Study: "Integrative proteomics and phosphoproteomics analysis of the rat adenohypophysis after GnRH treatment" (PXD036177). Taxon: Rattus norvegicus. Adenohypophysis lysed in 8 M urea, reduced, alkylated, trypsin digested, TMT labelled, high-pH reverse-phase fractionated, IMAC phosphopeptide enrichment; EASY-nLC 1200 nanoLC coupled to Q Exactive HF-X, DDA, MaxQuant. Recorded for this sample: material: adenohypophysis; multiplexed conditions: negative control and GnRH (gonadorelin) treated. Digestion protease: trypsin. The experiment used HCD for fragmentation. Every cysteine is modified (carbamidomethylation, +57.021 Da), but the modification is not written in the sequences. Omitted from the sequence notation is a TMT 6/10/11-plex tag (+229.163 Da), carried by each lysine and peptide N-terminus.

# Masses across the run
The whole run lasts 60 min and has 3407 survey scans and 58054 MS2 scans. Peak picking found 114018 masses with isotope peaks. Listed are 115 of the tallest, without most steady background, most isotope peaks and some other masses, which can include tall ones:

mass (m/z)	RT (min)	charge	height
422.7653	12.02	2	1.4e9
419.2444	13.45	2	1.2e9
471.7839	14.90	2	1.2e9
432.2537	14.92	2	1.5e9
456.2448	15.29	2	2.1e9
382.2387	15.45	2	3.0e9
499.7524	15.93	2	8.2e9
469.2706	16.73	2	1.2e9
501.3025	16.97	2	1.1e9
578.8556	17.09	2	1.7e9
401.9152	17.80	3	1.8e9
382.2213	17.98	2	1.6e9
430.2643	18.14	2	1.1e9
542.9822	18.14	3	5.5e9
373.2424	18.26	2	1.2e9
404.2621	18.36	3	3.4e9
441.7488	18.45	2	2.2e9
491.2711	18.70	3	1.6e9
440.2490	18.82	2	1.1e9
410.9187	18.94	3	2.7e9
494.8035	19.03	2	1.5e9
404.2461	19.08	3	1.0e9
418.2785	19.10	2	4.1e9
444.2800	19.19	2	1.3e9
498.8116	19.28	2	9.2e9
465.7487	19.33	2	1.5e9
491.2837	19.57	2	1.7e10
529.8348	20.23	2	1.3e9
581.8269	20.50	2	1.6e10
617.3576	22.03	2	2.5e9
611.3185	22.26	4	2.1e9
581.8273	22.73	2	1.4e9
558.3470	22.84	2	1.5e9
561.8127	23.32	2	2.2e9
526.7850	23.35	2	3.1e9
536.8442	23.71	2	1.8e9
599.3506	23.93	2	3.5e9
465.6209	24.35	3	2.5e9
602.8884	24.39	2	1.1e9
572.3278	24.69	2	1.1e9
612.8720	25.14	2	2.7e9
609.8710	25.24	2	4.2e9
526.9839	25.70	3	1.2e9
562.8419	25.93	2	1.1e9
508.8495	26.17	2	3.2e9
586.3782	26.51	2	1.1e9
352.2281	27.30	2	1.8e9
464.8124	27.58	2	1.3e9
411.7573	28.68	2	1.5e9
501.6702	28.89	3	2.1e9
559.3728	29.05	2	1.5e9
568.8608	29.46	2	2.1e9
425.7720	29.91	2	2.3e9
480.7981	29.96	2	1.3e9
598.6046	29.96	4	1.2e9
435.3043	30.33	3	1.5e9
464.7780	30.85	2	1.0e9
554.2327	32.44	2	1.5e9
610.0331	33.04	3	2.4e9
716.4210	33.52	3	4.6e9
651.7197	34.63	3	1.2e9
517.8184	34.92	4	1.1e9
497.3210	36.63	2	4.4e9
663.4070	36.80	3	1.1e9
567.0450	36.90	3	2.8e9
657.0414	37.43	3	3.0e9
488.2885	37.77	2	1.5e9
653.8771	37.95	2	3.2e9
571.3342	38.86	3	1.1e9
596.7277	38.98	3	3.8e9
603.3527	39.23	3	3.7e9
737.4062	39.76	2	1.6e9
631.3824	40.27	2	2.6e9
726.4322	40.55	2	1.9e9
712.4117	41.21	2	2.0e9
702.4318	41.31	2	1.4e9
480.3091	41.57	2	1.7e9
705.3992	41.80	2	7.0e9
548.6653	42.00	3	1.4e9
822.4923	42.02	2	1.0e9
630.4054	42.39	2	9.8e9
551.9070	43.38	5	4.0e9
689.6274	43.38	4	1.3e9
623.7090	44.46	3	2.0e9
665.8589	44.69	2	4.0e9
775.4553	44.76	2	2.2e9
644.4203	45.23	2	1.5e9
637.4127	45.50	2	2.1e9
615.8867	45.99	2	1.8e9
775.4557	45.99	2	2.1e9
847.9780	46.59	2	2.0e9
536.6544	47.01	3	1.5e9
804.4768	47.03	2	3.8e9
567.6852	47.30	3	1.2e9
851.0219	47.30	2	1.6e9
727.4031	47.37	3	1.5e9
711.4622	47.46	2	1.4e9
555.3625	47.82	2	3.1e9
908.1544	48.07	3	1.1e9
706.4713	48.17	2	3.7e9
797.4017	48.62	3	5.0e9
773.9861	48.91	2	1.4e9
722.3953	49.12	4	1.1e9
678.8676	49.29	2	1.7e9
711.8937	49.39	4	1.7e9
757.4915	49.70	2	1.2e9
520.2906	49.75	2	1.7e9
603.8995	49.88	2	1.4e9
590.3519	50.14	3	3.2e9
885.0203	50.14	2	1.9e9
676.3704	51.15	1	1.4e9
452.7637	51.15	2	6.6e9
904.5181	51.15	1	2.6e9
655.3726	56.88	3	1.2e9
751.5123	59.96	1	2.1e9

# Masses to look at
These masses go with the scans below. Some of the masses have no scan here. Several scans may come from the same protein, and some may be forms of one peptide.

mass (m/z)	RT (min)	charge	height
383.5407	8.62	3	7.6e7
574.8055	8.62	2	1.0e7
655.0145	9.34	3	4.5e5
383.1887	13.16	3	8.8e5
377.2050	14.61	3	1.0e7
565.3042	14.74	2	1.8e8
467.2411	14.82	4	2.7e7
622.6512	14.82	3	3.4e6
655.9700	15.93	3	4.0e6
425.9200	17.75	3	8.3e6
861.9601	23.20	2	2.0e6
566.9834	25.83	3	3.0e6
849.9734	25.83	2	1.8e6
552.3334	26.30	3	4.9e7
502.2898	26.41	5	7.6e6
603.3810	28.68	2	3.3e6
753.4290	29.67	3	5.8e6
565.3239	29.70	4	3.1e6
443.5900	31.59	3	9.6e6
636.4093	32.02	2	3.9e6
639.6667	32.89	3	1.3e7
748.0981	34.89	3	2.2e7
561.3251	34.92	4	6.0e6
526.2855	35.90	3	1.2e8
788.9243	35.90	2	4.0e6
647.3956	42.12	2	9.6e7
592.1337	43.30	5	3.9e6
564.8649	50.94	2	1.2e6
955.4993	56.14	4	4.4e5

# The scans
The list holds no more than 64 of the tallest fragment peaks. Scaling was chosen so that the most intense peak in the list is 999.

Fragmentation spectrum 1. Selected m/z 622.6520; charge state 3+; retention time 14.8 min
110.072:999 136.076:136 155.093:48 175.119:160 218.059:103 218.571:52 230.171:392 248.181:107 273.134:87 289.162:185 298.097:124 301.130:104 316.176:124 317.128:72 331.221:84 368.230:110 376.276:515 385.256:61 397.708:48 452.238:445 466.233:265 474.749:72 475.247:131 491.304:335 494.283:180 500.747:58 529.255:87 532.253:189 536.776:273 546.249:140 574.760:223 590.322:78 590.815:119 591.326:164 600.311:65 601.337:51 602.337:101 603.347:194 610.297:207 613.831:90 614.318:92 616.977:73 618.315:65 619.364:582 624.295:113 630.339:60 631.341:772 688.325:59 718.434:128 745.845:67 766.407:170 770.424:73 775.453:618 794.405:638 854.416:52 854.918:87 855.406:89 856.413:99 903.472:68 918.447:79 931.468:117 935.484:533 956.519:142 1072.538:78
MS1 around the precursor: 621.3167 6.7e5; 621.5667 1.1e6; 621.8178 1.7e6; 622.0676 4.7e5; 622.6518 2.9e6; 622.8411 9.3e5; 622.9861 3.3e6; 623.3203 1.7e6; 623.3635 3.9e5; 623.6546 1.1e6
Sequence: TYHYHCGVQDK (confident, 99%)
From: PHD finger protein 6 (Phf6, A6KUK6)
Ions assigned:
376.276	y1 +K
491.304	y2 +D
619.364	y3 +Q
718.434	y4 +V
775.453	y5 +G
935.484	y6 +C
1072.538	y7 +H
536.776	y7(2+)
618.315	y8(2+) +Y
331.221	b1 +T
494.283	b2 +Y
631.341	b3 +H
316.176	b3(2+)
794.405	b4 +Y
397.708	b4(2+)
931.468	b5 +H
466.233	b5(2+)
546.249	b6(2+) +C
574.760	b7(2+) +G
624.295	b8(2+) +V
688.325	b9(2+) +Q
745.845	b10(2+) +D
602.337	y3-NH3
918.447	y6-NH3
603.347	a3
766.407	a4
903.472	a5
616.977	prec-NH3(3+)
218.059	int(CG)
273.134	int(YH-CO)
298.097	int(HC)
301.130	int(YH)
317.128	int(CGV)
110.072	imm H
136.076	imm Y
230.171	cleaved tag

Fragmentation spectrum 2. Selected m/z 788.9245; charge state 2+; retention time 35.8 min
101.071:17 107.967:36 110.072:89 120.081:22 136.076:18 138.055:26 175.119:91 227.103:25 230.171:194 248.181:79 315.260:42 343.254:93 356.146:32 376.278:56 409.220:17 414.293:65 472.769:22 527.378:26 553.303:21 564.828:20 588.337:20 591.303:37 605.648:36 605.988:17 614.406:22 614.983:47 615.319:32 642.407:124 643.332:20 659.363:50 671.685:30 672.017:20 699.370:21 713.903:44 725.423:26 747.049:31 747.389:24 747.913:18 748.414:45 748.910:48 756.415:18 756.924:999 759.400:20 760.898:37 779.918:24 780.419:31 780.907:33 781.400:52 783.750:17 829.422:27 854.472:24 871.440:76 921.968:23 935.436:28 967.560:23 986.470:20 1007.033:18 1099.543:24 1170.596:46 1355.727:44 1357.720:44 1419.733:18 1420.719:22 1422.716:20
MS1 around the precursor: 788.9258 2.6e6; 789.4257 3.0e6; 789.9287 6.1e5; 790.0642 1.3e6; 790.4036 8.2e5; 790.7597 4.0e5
Sequence: LALDM(+15.99)EIHAYR (confident, 99%)
From: Prelamin-A/C (Lmna, P48679)
Ions assigned:
175.119	y1 +R
409.220	y3 +AY
659.363	y5 +IH
935.436	y7 +M(+15.99)E
343.254	b1 +L
414.293	b2 +A
527.378	b3 +L
642.407	b4 +D
871.440	y7-CH4SO
986.470	y8-CH4SO
1170.596	y10-CH4SO
315.260	a1
614.406	a4
756.924	prec-CH4SO(2+)
779.918	prec-H2O(2+)
780.419	prec-NH3(2+)
110.072	imm H
136.076	imm Y
230.171	cleaved tag

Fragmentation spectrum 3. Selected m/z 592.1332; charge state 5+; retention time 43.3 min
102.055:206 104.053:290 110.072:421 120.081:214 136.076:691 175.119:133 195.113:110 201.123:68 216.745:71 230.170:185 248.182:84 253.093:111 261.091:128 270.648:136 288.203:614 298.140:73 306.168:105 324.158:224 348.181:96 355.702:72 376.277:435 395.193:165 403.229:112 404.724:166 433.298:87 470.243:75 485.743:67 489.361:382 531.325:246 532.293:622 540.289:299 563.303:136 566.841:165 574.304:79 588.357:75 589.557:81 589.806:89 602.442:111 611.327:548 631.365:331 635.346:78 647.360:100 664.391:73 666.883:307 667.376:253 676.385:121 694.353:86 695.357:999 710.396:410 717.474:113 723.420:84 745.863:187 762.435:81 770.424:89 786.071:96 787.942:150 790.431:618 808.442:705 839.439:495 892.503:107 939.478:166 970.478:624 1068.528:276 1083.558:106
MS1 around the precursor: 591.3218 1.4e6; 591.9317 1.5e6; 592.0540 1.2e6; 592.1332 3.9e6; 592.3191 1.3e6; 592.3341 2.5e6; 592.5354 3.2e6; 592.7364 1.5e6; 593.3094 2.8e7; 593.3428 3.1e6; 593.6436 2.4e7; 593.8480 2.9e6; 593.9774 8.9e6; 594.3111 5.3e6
Sequence: YKPVDAEALELHDYHDIIK (confident, 99%)
From: Brd3 protein (Brd3, A0A0G2K5C4)
Ions assigned:
376.277	y1 +K
489.361	y2 +I
602.442	y3 +I
717.474	y4 +D
635.346	y8(2+)
531.325	b5(2+)
566.841	b6(2+) +A
631.365	b7(2+) +E
666.883	b8(2+) +A
723.420	b9(2+) +L
787.942	b10(2+) +E
647.360	b13(3+) +LHD
102.055	imm E
110.072	imm H
136.076	imm Y
230.170	cleaved tag

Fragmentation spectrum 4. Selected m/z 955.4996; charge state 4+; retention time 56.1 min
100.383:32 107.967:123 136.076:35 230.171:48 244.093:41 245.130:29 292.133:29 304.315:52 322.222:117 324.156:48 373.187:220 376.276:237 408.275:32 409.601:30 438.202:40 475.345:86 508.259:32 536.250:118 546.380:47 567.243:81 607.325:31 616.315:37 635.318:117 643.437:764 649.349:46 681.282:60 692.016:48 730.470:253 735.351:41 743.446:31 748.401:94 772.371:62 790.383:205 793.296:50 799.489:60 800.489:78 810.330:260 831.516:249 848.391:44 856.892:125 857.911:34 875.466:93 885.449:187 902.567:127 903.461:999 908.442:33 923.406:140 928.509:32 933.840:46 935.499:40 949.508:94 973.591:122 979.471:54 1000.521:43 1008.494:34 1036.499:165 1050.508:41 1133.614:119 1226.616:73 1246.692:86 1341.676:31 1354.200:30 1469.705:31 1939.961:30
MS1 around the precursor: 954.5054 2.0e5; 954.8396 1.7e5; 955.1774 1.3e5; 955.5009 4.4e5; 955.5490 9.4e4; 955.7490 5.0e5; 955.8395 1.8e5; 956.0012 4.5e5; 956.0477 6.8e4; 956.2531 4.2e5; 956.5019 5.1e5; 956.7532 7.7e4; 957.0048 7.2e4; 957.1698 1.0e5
Sequence: QEESSLPPENENEILPFQYVLCAATSPAVK (confident, 99%)
From: RCG50655 (Tfcp2, A6KCK2)
Ions assigned:
376.276	y1 +K
475.345	y2 +V
546.380	y3 +A
643.437	y4 +P
322.222	y4(2+)
730.470	y5 +S
831.516	y6 +T
902.567	y7 +A
973.591	y8 +A
1133.614	y9 +C
1246.692	y10 +L
616.315	b3 +QEE
790.383	b5 +SS
903.461	b6 +L
1000.521	b7 +P
1226.616	b9 +PE
1469.705	b11 +NE
772.371	b5-H2O
885.449	b6-H2O
875.466	a6
244.093	int(EN)
245.130	int(PF)
324.156	int(PPE)
373.187	int(PFQ)
438.202	int(PPEN)
536.250	int(PFQY)
567.243	int(PPENE)
635.318	int(PFQYV)
681.282	int(PPENEN)
748.401	int(PFQYVL)
136.076	imm Y
230.171	cleaved tag

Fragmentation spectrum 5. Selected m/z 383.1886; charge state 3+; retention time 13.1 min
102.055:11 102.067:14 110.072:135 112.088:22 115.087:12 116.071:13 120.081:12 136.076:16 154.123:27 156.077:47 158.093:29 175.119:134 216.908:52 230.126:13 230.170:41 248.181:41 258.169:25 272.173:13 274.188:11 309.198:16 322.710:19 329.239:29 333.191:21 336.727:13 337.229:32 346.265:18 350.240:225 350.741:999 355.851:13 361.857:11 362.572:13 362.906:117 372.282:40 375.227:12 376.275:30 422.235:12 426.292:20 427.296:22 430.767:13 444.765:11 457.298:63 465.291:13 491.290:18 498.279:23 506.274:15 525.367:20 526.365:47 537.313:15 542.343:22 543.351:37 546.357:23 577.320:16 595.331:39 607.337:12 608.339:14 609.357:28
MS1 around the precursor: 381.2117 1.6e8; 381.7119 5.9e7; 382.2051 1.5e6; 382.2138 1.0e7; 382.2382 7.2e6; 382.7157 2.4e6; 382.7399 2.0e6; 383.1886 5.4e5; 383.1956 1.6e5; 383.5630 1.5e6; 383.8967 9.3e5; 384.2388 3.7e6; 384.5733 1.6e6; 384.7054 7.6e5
Sequence: DWM(+15.99)HTGR (likely, 70%)
From: B-related factor 1 (Brf1, A6KBX3), if the peptide is right
Ions assigned:
175.119	y1 +R
333.191	y3 +TG
158.093	y1-NH3
361.857	prec-CH4SO(3+)
110.072	imm H
112.088	imm R-NH3
230.170	cleaved tag

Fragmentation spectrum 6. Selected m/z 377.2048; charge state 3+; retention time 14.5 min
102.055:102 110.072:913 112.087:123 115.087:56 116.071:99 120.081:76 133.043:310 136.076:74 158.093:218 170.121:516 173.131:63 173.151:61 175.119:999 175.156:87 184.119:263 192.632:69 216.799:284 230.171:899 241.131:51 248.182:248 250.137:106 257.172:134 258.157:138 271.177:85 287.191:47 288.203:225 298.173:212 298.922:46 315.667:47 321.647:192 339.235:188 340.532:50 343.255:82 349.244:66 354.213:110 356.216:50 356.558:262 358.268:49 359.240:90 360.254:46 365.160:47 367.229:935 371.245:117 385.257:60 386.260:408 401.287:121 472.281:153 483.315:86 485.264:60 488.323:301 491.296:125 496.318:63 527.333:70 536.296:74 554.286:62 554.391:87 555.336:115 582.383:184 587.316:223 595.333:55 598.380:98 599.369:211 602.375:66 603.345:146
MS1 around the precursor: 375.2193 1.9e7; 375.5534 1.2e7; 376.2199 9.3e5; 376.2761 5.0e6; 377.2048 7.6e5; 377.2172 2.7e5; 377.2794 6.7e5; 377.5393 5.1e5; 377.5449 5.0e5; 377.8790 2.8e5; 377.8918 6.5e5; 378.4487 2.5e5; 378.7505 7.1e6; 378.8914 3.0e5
Sequence: HCDSILR (confident, 99%)
From: Brd3 protein (Brd3, A0A0G2K5C4)
Ions assigned:
175.119	y1 +R
288.203	y2 +L
401.287	y3 +I
488.323	y4 +S
603.345	y5 +D
367.229	b1 +H
184.119	b1(2+)
321.647	b3(2+) +CD
365.160	b4(2+) +S
158.093	y1-NH3
271.177	y2-NH3
192.632	y3-NH3(2+)
339.235	a1
110.072	imm H
112.087	imm R-NH3
133.043	imm C(cam)
230.171	cleaved tag

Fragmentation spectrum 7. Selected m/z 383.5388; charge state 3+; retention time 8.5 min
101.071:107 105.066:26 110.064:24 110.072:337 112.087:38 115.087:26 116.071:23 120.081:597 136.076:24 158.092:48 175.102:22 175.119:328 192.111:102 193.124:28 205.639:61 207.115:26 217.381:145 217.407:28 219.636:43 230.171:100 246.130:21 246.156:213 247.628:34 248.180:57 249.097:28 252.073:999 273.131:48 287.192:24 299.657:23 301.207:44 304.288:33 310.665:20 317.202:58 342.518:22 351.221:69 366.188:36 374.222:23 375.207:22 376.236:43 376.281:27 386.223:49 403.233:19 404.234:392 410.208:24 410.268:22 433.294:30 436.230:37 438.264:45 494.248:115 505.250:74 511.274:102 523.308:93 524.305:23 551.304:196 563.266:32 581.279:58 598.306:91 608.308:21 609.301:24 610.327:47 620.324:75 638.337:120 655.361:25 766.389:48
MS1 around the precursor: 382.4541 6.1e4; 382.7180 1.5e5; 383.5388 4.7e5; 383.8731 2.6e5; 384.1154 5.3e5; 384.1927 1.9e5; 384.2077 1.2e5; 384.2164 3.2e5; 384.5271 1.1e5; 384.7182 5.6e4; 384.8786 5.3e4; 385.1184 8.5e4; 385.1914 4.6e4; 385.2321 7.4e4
Sequence: SSFSQHAR (confident, 99%)
From: Prelamin-A/C (Lmna, P48679)
Ions assigned:
175.119	y1 +R
246.156	y2 +A
192.111	y3(2+) +H
511.274	y4 +Q
598.306	y5 +S
299.657	y5(2+)
317.202	b1 +S
404.234	b2 +S
551.304	b3 +F
638.337	b4 +S
766.389	b5 +Q
158.092	y1-NH3
366.188	y3-NH3
494.248	y4-NH3
247.628	y4-NH3(2+)
581.279	y5-NH3
386.223	b2-H2O
620.324	b4-H2O
376.236	a2
523.308	a3
101.071	imm Q
110.072	imm H
112.087	imm R-NH3
120.081	imm F
230.171	cleaved tag

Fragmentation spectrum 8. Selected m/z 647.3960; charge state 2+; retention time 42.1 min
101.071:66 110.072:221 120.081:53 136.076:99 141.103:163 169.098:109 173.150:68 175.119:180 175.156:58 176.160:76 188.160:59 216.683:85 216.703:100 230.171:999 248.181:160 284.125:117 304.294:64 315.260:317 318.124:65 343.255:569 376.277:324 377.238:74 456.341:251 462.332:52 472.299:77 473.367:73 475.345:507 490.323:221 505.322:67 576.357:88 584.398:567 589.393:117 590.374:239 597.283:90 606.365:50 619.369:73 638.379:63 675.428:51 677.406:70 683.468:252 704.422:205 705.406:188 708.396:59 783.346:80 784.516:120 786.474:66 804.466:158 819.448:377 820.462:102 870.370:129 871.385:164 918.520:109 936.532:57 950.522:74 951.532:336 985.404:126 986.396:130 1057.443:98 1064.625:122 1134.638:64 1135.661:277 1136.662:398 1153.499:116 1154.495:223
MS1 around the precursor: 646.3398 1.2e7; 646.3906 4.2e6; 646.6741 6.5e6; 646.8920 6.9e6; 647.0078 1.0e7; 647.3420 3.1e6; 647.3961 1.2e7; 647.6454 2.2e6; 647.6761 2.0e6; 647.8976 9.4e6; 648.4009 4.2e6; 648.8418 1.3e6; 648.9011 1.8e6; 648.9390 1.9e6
Sequence: FLEVAEK (possible, 60%); else LFEELGK (unlikely, 30%)
From: Sterile alpha motif domain containing 9 like (Samd9l, A0A8I6AKY8), if the peptide is right
Ions assigned, assuming the first:
376.277	y1 +K
505.322	y2 +E
576.357	y3 +A
675.428	y4 +V
804.466	y5 +E
377.238	b1 +F
490.323	b2 +L
619.369	b3 +E
918.520	b6 +VAE
462.332	a2
638.379	prec-H2O(2+)
120.081	imm F
230.171	cleaved tag

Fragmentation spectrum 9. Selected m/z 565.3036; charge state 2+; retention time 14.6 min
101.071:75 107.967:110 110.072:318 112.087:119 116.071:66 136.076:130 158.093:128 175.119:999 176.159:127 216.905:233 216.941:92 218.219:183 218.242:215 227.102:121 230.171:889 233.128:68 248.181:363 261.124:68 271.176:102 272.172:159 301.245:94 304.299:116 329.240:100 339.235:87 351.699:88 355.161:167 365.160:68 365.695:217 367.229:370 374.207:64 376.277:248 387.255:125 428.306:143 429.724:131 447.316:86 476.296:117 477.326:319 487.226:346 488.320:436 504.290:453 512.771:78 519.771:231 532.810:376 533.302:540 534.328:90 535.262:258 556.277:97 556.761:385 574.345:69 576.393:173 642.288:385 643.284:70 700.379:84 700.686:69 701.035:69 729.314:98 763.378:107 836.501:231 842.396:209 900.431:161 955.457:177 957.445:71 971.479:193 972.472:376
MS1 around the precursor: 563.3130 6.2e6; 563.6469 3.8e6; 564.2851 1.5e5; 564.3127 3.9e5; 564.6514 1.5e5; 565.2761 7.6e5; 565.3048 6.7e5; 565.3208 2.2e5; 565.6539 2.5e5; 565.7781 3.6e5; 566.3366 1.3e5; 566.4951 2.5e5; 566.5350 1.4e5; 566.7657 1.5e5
The same neutral mass as scan 6, in a different charge state and at about the same time. The peaks in common include scan 6's b1, b4(2+), y1 and y4.
Sequence: HCDSILR (probable, 95%)
From: Brd3 protein (Brd3, A0A0G2K5C4)
Ions assigned:
175.119	y1 +R
488.320	y4 +SIL
763.378	y6 +CD
367.229	b1 +H
642.288	b3 +CD
729.314	b4 +S
365.160	b4(2+)
842.396	b5 +I
158.093	y1-NH3
271.176	y2-NH3
339.235	a1
110.072	imm H
112.087	imm R-NH3
230.171	cleaved tag

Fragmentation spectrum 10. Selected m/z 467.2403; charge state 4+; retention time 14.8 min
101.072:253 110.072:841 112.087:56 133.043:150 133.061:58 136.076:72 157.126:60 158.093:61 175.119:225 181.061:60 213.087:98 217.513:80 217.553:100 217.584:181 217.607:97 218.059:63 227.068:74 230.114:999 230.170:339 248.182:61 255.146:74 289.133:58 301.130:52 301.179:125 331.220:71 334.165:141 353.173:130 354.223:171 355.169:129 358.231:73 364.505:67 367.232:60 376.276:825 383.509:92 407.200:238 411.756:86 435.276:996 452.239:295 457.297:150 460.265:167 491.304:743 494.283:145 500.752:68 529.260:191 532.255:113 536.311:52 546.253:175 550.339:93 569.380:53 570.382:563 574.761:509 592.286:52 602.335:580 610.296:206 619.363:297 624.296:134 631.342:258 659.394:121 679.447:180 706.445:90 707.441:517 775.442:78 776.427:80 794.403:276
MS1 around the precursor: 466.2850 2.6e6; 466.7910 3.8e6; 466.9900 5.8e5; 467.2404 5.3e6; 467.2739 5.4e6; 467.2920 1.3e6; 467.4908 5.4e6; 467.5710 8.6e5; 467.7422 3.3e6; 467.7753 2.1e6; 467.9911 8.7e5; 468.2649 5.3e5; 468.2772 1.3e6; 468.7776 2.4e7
The same neutral mass as scan 1, at another charge and at about the same time. The peaks in common include scan 1's b4, b6(2+), b7(2+), b8(2+), y1, y2, y3 and y5.
Sequence: TYHYHCGVQDK (confident, 99%)
From: PHD finger protein 6 (Phf6, A6KUK6)
Ions assigned:
376.276	y1 +K
491.304	y2 +D
619.363	y3 +Q
775.442	y5 +GV
331.220	b1 +T
494.283	b2 +Y
631.342	b3 +H
794.403	b4 +Y
546.253	b6(2+) +HC
364.505	b6(3+)
574.761	b7(2+) +G
383.509	b7(3+)
624.296	b8(2+) +V
602.335	y3-NH3
301.179	y3-H2O(2+)
101.072	imm Q
110.072	imm H
133.043	imm C(cam)
136.076	imm Y
230.170	cleaved tag

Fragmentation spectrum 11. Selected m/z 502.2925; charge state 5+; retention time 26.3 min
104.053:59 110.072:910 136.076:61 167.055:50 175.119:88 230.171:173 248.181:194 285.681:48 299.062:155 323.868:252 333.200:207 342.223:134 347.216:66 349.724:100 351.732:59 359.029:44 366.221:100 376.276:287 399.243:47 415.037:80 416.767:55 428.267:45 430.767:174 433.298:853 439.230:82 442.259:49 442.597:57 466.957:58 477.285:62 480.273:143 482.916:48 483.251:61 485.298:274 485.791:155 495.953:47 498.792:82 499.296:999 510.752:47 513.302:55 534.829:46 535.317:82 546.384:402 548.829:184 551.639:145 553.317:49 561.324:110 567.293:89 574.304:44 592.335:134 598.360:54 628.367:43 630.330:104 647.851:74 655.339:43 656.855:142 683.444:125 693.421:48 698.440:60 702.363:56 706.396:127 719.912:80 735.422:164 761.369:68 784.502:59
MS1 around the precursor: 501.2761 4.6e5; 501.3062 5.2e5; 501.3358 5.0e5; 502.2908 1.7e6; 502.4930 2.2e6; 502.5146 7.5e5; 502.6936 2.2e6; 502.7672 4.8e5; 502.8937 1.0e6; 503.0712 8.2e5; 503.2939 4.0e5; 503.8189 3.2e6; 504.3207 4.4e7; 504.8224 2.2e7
Sequence: KDGTHVVENVDATHIGK (confident, 99%)
From: Coagulation factor XIII A chain (F13a1, O08619)
Ions assigned:
376.276	y1 +K
433.298	y2 +G
546.384	y3 +I
683.444	y4 +H
342.223	y4(2+)
784.502	y5 +T
428.267	y6(2+) +A
535.317	y8(2+) +VD
592.335	y9(2+) +N
656.855	y10(2+) +E
706.396	y11(2+) +V
351.732	b2(2+) +KD
430.767	b4(2+) +GT
499.296	b5(2+) +H
333.200	b5(3+)
548.829	b6(2+) +V
366.221	b6(3+)
598.360	b7(2+) +V
399.243	b7(3+)
442.259	b8(3+) +E
719.912	b9(2+) +N
480.273	b9(3+)
513.302	b10(3+) +V
551.639	b11(3+) +D
647.851	y10-H2O(2+)
110.072	imm H
230.171	cleaved tag
442.597	b8(3+) iso1

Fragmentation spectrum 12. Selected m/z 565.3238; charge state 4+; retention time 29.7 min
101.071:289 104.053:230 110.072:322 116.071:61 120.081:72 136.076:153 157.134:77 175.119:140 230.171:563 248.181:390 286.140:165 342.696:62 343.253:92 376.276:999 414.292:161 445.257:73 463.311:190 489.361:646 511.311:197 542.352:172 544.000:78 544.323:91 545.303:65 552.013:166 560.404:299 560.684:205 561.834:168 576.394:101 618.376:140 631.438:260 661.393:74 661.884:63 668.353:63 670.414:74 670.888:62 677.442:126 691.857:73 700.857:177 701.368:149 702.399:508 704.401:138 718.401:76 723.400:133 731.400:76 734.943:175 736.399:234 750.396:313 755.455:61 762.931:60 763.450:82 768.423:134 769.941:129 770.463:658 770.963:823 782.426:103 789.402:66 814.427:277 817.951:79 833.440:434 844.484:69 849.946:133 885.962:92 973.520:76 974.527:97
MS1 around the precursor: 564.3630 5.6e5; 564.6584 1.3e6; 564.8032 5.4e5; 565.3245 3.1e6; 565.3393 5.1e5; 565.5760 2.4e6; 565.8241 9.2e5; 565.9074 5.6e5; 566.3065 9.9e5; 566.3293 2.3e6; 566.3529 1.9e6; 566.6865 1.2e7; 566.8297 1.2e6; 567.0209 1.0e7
Sequence: LAQQM(+15.99)ENRPSVQAALK (confident, 99%)
From: Chromatin target of PRMT1-like 1 (Chtopl1, M0RDD7)
Ions assigned:
376.276	y1 +K
489.361	y2 +L
560.404	y3 +A
631.438	y4 +A
343.253	b1 +L
414.292	b2 +A
542.352	b3 +Q
670.414	b4 +Q
700.857	b10(2+)
750.396	b11(2+) +V
814.427	b12(2+) +Q
849.946	b13(2+) +A
691.857	b10-H2O(2+)
101.071	imm Q
104.053	imm M
230.171	cleaved tag

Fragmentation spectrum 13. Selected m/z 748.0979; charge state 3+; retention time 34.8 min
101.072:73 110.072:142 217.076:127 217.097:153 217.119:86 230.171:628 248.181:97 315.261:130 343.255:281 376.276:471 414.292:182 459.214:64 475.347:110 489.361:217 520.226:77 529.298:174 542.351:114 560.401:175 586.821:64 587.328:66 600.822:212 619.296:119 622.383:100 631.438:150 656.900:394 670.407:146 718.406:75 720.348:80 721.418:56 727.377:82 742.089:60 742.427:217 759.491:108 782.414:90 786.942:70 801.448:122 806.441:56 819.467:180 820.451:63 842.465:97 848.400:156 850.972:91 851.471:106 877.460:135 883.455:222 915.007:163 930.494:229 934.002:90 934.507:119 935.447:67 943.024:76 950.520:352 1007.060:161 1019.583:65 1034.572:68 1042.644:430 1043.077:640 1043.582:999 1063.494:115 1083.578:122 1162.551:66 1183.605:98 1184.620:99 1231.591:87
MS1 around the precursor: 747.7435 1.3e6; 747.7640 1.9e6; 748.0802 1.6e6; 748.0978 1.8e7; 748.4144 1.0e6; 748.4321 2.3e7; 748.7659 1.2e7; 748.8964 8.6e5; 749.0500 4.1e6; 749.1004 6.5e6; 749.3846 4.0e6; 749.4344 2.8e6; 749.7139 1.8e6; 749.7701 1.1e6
Relative to scan 12, the neutral mass is about 15.99 Da lighter. Recurring here: that scan's b1, b2, b3, b4, y1, y2, y3 and y4.
Sequence: LAQQMENRPSVQAALK (confident, 99%)
From: Chromatin target of PRMT1-like 1 (Chtopl1, M0RDD7)
Ions assigned:
376.276	y1 +K
489.361	y2 +L
560.401	y3 +A
631.438	y4 +A
759.491	y5 +Q
1042.644	y8 +PSV
656.900	y10(2+) +NR
721.418	y11(2+) +E
786.942	y12(2+) +M
850.972	y13(2+) +Q
915.007	y14(2+) +Q
950.520	y15(2+) +A
343.255	b1 +L
414.292	b2 +A
542.351	b3 +Q
670.407	b4 +Q
801.448	b5 +M
930.494	b6 +E
600.822	b8(2+) +NR
877.460	b14(2+)
934.002	b15(2+) +L
842.465	y13-NH3(2+)
1183.605	b8-NH3
315.261	a1
742.089	prec-H2O(3+)
742.427	prec-NH3(3+)
101.072	imm Q
230.171	cleaved tag
851.471	y13(2+) iso1
934.507	b15(2+) iso1
Apparently also in the isolation window: EEMTQSQVSITCM(+15.99)VK/3 at m/z 749.05, with y2 475.347, b3 619.296, y3 622.383, b4 720.348, y4 782.414, b5 848.400, y5 883.455, b7 1063.494, y7 1083.578

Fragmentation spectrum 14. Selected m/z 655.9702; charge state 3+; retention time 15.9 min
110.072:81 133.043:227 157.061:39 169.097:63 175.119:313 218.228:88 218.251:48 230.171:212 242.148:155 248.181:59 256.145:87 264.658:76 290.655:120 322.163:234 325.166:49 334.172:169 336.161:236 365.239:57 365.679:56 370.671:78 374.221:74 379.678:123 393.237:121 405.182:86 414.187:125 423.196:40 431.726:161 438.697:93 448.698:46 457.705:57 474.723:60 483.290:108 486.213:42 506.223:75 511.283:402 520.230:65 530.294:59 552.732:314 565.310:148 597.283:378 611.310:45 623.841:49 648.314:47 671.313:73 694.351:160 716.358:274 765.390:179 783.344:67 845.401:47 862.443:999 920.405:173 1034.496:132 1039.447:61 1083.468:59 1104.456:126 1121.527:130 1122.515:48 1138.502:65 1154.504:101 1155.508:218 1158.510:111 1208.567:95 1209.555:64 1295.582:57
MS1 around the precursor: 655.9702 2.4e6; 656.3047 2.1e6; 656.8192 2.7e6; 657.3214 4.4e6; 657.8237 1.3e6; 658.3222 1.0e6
Sequence: GSHCSSSGDPAEYNLR (confident, 99%)
From: Prelamin-A/C (Lmna, P48679)
Ions assigned:
175.119	y1 +R
565.310	y4 +YNL
694.351	y5 +E
765.390	y6 +A
862.443	y7 +P
431.726	y7(2+)
1034.496	y9 +GD
1121.527	y10 +S
1208.567	y11 +S
1295.582	y12 +S
374.221	b2 +GS
511.283	b3 +H
256.145	b3(2+)
671.313	b4 +C
336.161	b4(2+)
379.678	b5(2+) +S
423.196	b6(2+) +S
1104.456	b9 +SGD
552.732	b9(2+)
370.671	b5-H2O(2+)
414.187	b6-H2O(2+)
457.705	b7-H2O(2+)
486.213	b8-H2O(2+)
483.290	a3
169.097	int(PA)
110.072	imm H
133.043	imm C(cam)
230.171	cleaved tag
Apparently also in the isolation window: YHADCYVR/2 at m/z 656.82, with b2 530.294, y4 597.283, b4 716.358, y6 783.344, y7 920.405, b6 1039.447

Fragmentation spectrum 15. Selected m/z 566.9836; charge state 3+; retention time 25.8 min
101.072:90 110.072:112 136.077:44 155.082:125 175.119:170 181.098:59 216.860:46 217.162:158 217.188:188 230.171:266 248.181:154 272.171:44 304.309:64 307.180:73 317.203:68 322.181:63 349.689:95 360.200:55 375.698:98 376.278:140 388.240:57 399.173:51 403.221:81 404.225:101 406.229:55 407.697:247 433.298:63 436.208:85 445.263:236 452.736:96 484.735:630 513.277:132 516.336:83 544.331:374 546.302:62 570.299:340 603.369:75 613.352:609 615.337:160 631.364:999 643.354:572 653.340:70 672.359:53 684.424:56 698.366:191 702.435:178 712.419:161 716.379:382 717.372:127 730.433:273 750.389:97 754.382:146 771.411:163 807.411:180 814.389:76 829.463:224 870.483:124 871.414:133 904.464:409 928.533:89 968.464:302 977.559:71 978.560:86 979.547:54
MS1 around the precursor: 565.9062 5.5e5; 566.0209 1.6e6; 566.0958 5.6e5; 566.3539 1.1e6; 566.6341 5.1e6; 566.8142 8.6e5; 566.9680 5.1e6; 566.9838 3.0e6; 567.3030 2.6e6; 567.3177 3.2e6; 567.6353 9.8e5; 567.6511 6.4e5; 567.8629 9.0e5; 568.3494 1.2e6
Sequence: AEGQTLVQPSVANR (confident, 99%)
From: Plakophilin 4 (Pkp4, F1M2K6)
Ions assigned:
175.119	y1 +R
360.200	y3 +AN
546.302	y5 +SV
643.354	y6 +P
322.181	y6(2+)
771.411	y7 +Q
870.483	y8 +V
615.337	b4
716.379	b5 +T
829.463	b6 +L
928.533	b7 +V
754.382	y7-NH3
698.366	b5-H2O
101.072	imm Q
230.171	cleaved tag

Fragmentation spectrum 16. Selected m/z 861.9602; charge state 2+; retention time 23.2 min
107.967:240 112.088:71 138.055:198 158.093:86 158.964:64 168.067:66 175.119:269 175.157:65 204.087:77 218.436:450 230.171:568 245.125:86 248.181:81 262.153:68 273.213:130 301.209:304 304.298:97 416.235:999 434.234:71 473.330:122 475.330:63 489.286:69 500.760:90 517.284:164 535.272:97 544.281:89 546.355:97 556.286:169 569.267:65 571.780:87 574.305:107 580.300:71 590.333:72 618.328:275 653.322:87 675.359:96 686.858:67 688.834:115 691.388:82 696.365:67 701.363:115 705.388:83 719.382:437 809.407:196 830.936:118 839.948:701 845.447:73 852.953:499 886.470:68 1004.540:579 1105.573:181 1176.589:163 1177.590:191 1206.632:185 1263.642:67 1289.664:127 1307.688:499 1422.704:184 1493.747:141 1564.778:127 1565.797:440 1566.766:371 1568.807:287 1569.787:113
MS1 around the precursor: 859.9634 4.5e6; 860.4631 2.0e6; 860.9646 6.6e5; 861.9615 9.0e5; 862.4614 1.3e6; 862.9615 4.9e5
Sequence: ADTTTPTTSAITASR (confident, 99%)
From: Brd3 protein (Brd3, A0A0G2K5C4)
Ions assigned:
175.119	y1 +R
262.153	y2 +S
434.234	y4 +TA
705.388	y7 +SAI
1004.540	y10 +PTT
1206.632	y12 +TT
1307.688	y13 +T
1422.704	y14 +D
301.209	b1 +A
416.235	b2 +D
517.284	b3 +T
618.328	b4 +T
719.382	b5 +T
1105.573	b9
1176.589	b10 +A
1289.664	b11 +I
158.093	y1-NH3
245.125	y2-NH3
544.281	y11-H2O(2+)
701.363	b5-H2O
273.213	a1
489.286	a3
590.333	a4
691.388	a5
852.953	prec-H2O(2+)
112.088	imm R-NH3
230.171	cleaved tag
1177.590	b10 iso1

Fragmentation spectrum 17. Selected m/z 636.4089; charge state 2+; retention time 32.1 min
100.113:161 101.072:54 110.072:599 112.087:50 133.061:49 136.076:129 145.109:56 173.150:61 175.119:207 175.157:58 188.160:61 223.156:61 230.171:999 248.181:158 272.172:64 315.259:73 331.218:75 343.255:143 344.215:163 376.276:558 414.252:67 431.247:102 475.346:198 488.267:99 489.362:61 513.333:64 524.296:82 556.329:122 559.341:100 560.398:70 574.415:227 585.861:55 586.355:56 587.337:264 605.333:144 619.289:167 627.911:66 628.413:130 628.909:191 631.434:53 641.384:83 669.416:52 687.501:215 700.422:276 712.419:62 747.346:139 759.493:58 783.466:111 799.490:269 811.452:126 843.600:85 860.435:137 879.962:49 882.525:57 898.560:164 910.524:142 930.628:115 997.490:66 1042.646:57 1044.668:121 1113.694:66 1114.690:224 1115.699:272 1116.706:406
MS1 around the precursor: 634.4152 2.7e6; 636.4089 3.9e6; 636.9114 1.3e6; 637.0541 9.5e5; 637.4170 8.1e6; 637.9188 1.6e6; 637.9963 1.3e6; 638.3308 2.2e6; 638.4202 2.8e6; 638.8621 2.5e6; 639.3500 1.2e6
Relative to scan 13, this peptide measures about 970.47 Da lighter. Shared peaks include scan 13's y1, y2, y3, y4 and y5.
Sequence: PSVQAALK (probable, 90%)
From: Chromatin target of PRMT1-like 1 (Chtopl1, M0RDD7)
Ions assigned:
376.276	y1 +K
489.362	y2 +L
560.398	y3 +A
631.434	y4 +A
759.493	y5 +Q
414.252	b2 +PS
641.384	b4 +VQ
712.419	b5 +A
783.466	b6 +A
101.072	imm Q
230.171	cleaved tag

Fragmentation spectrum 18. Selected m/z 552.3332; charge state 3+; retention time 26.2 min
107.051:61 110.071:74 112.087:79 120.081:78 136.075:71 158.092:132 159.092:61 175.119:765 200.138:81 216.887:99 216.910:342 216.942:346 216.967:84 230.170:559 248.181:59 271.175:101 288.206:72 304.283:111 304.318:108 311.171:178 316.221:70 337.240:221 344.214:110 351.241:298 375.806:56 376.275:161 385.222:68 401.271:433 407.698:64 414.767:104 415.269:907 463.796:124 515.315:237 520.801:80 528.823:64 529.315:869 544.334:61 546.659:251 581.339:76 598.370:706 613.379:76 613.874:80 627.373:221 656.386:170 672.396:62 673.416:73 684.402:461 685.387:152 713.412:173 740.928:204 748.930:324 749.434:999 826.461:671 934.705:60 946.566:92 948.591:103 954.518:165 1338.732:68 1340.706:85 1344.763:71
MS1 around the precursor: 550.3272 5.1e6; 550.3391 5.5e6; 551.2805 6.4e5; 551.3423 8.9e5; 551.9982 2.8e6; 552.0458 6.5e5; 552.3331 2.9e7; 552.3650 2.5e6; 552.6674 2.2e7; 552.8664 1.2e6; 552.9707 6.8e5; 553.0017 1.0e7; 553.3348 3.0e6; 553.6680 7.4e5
Sequence: NKQPMPVNIR (confident, 99%)
From: Chromatin target of PRMT1-like 1 (Chtopl1, M0RDD7)
Ions assigned:
175.119	y1 +R
288.206	y2 +I
598.370	y5 +PVN
826.461	y7 +PM
954.518	y8 +Q
656.386	y9(2+) +K
344.214	b1 +N
351.241	b2(2+) +K
415.269	b3(2+) +Q
463.796	b4(2+) +P
529.315	b5(2+) +M
627.373	b7(2+) +PV
684.402	b8(2+) +N
740.928	b9(2+) +I
158.092	y1-NH3
271.175	y2-NH3
385.222	y3-NH3
581.339	y5-NH3
520.801	b5-NH3(2+)
316.221	a1
546.659	prec-NH3(3+)
311.171	int(PVN)
112.087	imm R-NH3
230.170	cleaved tag

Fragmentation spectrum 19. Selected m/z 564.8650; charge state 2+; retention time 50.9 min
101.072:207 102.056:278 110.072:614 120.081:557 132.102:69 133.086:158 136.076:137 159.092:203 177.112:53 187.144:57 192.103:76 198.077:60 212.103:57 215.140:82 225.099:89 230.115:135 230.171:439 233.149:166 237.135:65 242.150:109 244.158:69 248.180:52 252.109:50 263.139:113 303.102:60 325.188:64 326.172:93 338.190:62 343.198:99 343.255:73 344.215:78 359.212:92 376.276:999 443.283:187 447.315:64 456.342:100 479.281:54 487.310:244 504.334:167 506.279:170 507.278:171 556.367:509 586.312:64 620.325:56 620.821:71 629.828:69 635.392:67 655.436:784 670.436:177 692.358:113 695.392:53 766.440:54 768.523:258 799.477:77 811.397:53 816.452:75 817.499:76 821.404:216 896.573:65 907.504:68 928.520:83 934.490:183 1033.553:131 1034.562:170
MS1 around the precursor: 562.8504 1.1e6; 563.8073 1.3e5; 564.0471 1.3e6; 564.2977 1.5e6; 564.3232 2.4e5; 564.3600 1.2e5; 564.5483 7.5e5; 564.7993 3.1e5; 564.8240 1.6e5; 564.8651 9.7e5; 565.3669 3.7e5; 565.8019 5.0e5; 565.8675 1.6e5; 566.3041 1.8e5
Sequence: AAALVLQTI (confident, 99%)
From: Catenin delta 1 (Ctnnd1, A0ABK0LIE1)
Ions assigned:
132.102	y1 +I
233.149	y2 +T
443.283	b3 +AAA
556.367	b4 +L
655.436	b5 +V
768.523	b6 +L
896.573	b7 +Q
215.140	y2-H2O
343.198	y3-H2O
101.072	imm Q
230.171	cleaved tag

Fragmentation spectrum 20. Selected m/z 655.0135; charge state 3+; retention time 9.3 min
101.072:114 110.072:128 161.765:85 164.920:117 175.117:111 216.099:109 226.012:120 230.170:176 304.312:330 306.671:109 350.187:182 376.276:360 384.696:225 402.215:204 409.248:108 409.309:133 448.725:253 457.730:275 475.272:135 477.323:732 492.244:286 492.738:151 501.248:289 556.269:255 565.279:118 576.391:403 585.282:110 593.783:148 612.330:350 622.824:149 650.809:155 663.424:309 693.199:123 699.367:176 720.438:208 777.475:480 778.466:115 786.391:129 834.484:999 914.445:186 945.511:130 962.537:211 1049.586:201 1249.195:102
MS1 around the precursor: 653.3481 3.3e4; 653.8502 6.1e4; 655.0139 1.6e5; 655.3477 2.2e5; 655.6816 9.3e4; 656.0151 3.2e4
Sequence: ASSHSSQSQGGGSVTK (confident, 99%)
From: Prelamin-A/C (Lmna, P48679)
Ions assigned:
376.276	y1 +K
477.323	y2 +T
576.391	y3 +V
663.424	y4 +S
720.438	y5 +G
777.475	y6 +G
834.484	y7 +G
962.537	y8 +Q
1049.586	y9 +S
475.272	b3 +ASS
612.330	b4 +H
306.671	b4(2+)
699.367	b5 +S
350.187	b5(2+)
786.391	b6 +S
914.445	b7 +Q
457.730	b7(2+)
501.248	b8(2+) +S
565.279	b9(2+) +Q
593.783	b10(2+) +G
650.809	b12(2+) +GG
945.511	y8-NH3
384.696	b6-H2O(2+)
448.725	b7-H2O(2+)
492.244	b8-H2O(2+)
492.738	b8-NH3(2+)
556.269	b9-H2O(2+)
585.282	b10-NH3(2+)
216.099	int(SQ)
101.072	imm Q
110.072	imm H
230.170	cleaved tag

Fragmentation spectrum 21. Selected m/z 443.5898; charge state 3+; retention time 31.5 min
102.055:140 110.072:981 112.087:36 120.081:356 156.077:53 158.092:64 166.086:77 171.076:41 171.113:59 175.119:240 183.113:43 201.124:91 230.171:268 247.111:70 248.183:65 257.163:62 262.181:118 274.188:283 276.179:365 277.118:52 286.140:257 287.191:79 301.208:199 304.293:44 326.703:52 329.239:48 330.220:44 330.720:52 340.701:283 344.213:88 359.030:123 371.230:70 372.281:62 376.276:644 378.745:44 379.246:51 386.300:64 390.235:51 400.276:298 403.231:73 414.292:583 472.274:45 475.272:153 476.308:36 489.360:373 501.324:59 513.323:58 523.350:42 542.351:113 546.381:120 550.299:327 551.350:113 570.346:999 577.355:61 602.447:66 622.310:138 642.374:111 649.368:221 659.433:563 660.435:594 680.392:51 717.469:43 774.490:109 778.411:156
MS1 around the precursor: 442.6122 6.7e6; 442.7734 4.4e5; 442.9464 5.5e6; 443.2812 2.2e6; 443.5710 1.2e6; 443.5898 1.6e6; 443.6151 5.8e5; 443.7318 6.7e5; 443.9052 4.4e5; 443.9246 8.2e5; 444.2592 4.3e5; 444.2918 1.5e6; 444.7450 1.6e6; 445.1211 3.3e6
Sequence: AIHEVFEVR (confident, 99%)
From: Ras-related GTP-binding protein (Rragd, A0A9K3Y831)
Ions assigned:
175.119	y1 +R
274.188	y2 +V
403.231	y3 +E
550.299	y4 +F
649.368	y5 +V
778.411	y6 +E
301.208	b1 +A
414.292	b2 +I
551.350	b3 +H
276.179	b3(2+)
680.392	b4 +E
340.701	b4(2+)
390.235	b5(2+) +V
158.092	y1-NH3
257.163	y2-NH3
386.300	a2
277.118	int(FE)
102.055	imm E
110.072	imm H
112.087	imm R-NH3
120.081	imm F
230.171	cleaved tag

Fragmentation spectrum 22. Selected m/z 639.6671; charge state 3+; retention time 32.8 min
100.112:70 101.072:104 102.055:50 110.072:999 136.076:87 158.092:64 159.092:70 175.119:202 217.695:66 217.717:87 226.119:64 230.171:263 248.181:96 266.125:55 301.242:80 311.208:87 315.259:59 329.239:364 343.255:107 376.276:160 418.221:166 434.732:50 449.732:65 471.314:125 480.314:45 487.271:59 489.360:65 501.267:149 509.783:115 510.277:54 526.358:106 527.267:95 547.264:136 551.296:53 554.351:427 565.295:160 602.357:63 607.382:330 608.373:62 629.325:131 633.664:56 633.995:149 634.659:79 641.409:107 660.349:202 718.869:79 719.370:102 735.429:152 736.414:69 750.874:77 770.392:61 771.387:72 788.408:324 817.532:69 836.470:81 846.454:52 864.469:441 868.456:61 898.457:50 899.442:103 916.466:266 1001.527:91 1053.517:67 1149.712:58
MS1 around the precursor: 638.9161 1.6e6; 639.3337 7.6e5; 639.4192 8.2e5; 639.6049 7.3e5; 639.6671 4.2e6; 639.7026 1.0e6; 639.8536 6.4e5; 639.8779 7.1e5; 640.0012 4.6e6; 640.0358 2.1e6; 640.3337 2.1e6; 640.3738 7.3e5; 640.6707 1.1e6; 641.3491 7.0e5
Sequence: LQYTEHQQLEGWR (confident, 99%)
From: RCG50655 (Tfcp2, A6KCK2)
Ions assigned:
175.119	y1 +R
418.221	y3 +GW
547.264	y4 +E
660.349	y5 +L
788.408	y6 +Q
916.466	y7 +Q
1053.517	y8 +H
527.267	y8(2+)
343.255	b1 +L
471.314	b2 +Q
735.429	b4 +YT
864.469	b5 +E
1001.527	b6 +H
501.267	b6(2+)
565.295	b7(2+) +Q
629.325	b8(2+) +Q
158.092	y1-NH3
770.392	y6-H2O
771.387	y6-NH3
898.457	y7-H2O
899.442	y7-NH3
449.732	y7-H2O(2+)
846.454	b5-H2O
315.259	a1
836.470	a5
633.664	prec-H2O(3+)
633.995	prec-NH3(3+)
266.125	int(HQ)
101.072	imm Q
102.055	imm E
110.072	imm H
136.076	imm Y
159.092	imm W
230.171	cleaved tag

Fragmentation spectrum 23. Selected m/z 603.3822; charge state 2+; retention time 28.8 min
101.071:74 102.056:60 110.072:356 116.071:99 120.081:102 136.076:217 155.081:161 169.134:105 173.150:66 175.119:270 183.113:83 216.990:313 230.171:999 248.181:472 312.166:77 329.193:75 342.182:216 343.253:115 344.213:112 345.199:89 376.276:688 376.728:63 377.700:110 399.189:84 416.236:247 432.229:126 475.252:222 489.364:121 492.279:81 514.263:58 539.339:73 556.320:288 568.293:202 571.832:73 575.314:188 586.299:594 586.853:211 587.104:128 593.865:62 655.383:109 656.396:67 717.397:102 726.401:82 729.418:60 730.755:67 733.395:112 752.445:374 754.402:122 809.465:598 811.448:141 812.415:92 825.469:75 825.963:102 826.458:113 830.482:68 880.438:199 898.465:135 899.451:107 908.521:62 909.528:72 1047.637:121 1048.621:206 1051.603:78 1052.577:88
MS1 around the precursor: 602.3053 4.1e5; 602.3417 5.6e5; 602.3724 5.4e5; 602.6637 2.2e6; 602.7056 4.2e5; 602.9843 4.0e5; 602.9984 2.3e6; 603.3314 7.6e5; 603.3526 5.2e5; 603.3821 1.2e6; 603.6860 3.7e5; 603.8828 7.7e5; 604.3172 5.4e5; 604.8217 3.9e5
Sequence: DSTAIIK (possible, 45%)
From: Ras-related GTP-binding protein (Rragd, A0A9K3Y831), if the peptide is right
Ions assigned:
376.276	y1 +K
489.364	y2 +I
345.199	b1 +D
432.229	b2 +S
717.397	b5 +TAI
830.482	b6 +I
586.299	b4-H2O
230.171	cleaved tag

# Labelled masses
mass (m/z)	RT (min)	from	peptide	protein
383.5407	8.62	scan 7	SSFSQHAR	Lmna
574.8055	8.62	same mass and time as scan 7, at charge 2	SSFSQHAR	Lmna
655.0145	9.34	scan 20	ASSHSSQSQGGGSVTK	Lmna
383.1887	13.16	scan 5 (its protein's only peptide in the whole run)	DWM(+15.99)HTGR (uncertain)	Brf1, if the peptide is right (rests on one peptide)
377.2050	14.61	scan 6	HCDSILR	Brd3
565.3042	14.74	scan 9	HCDSILR	Brd3
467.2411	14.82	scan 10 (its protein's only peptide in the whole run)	TYHYHCGVQDK	Phf6 (rests on one peptide)
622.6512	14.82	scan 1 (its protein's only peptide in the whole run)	TYHYHCGVQDK	Phf6 (rests on one peptide)
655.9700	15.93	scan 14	GSHCSSSGDPAEYNLR	Lmna
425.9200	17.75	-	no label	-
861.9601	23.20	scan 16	ADTTTPTTSAITASR	Brd3
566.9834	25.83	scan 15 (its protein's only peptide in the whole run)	AEGQTLVQPSVANR	Pkp4 (rests on one peptide)
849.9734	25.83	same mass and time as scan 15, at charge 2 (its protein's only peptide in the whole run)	AEGQTLVQPSVANR	Pkp4 (rests on one peptide)
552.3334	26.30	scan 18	NKQPMPVNIR	Chtopl1
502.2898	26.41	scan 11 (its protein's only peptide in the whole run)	KDGTHVVENVDATHIGK	F13a1 (rests on one peptide)
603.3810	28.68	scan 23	DSTAIIK (only a guess)	Rragd, if the peptide is right
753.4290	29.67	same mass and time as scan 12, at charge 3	LAQQM(+15.99)ENRPSVQAALK	Chtopl1
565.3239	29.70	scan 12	LAQQM(+15.99)ENRPSVQAALK	Chtopl1
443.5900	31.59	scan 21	AIHEVFEVR	Rragd
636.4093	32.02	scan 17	PSVQAALK	Chtopl1
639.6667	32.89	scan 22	LQYTEHQQLEGWR	Tfcp2
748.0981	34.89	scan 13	LAQQMENRPSVQAALK	Chtopl1
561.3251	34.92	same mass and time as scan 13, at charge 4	LAQQMENRPSVQAALK	Chtopl1
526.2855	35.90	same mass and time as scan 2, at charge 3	LALDM(+15.99)EIHAYR	Lmna
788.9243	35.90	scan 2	LALDM(+15.99)EIHAYR	Lmna
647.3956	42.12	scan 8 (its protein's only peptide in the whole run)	FLEVAEK (uncertain)	Samd9l, if the peptide is right (rests on one peptide)
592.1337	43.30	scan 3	YKPVDAEALELHDYHDIIK	Brd3
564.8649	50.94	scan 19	AAALVLQTI	Ctnnd1
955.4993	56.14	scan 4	QEESSLPPENENEILPFQYVLCAATSPAVK	Tfcp2

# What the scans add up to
- Scans 2, 7, 14 and 20: 4 peptides of Prelamin-A/C (Lmna, P48679). These scans cover residues 367-377, 402-417, 428-435 and 569-584 of its 665 residues.
- Scans 3, 6, 9 and 16: 3 peptides of Brd3 protein (Brd3, A0A0G2K5C4). These scans cover residues 246-260, 314-320 and 335-353 of its 742 residues.
- Scans 4 and 22: 2 peptides of RCG50655 (Tfcp2, A6KCK2). These scans cover residues 51-80 and 129-141 of its 501 residues.
- Scans 12, 13, 17 and 18: 3 peptides of Chromatin target of PRMT1-like 1 (Chtopl1, M0RDD7). These scans cover residues 29-38 and 55-70 of its 203 residues.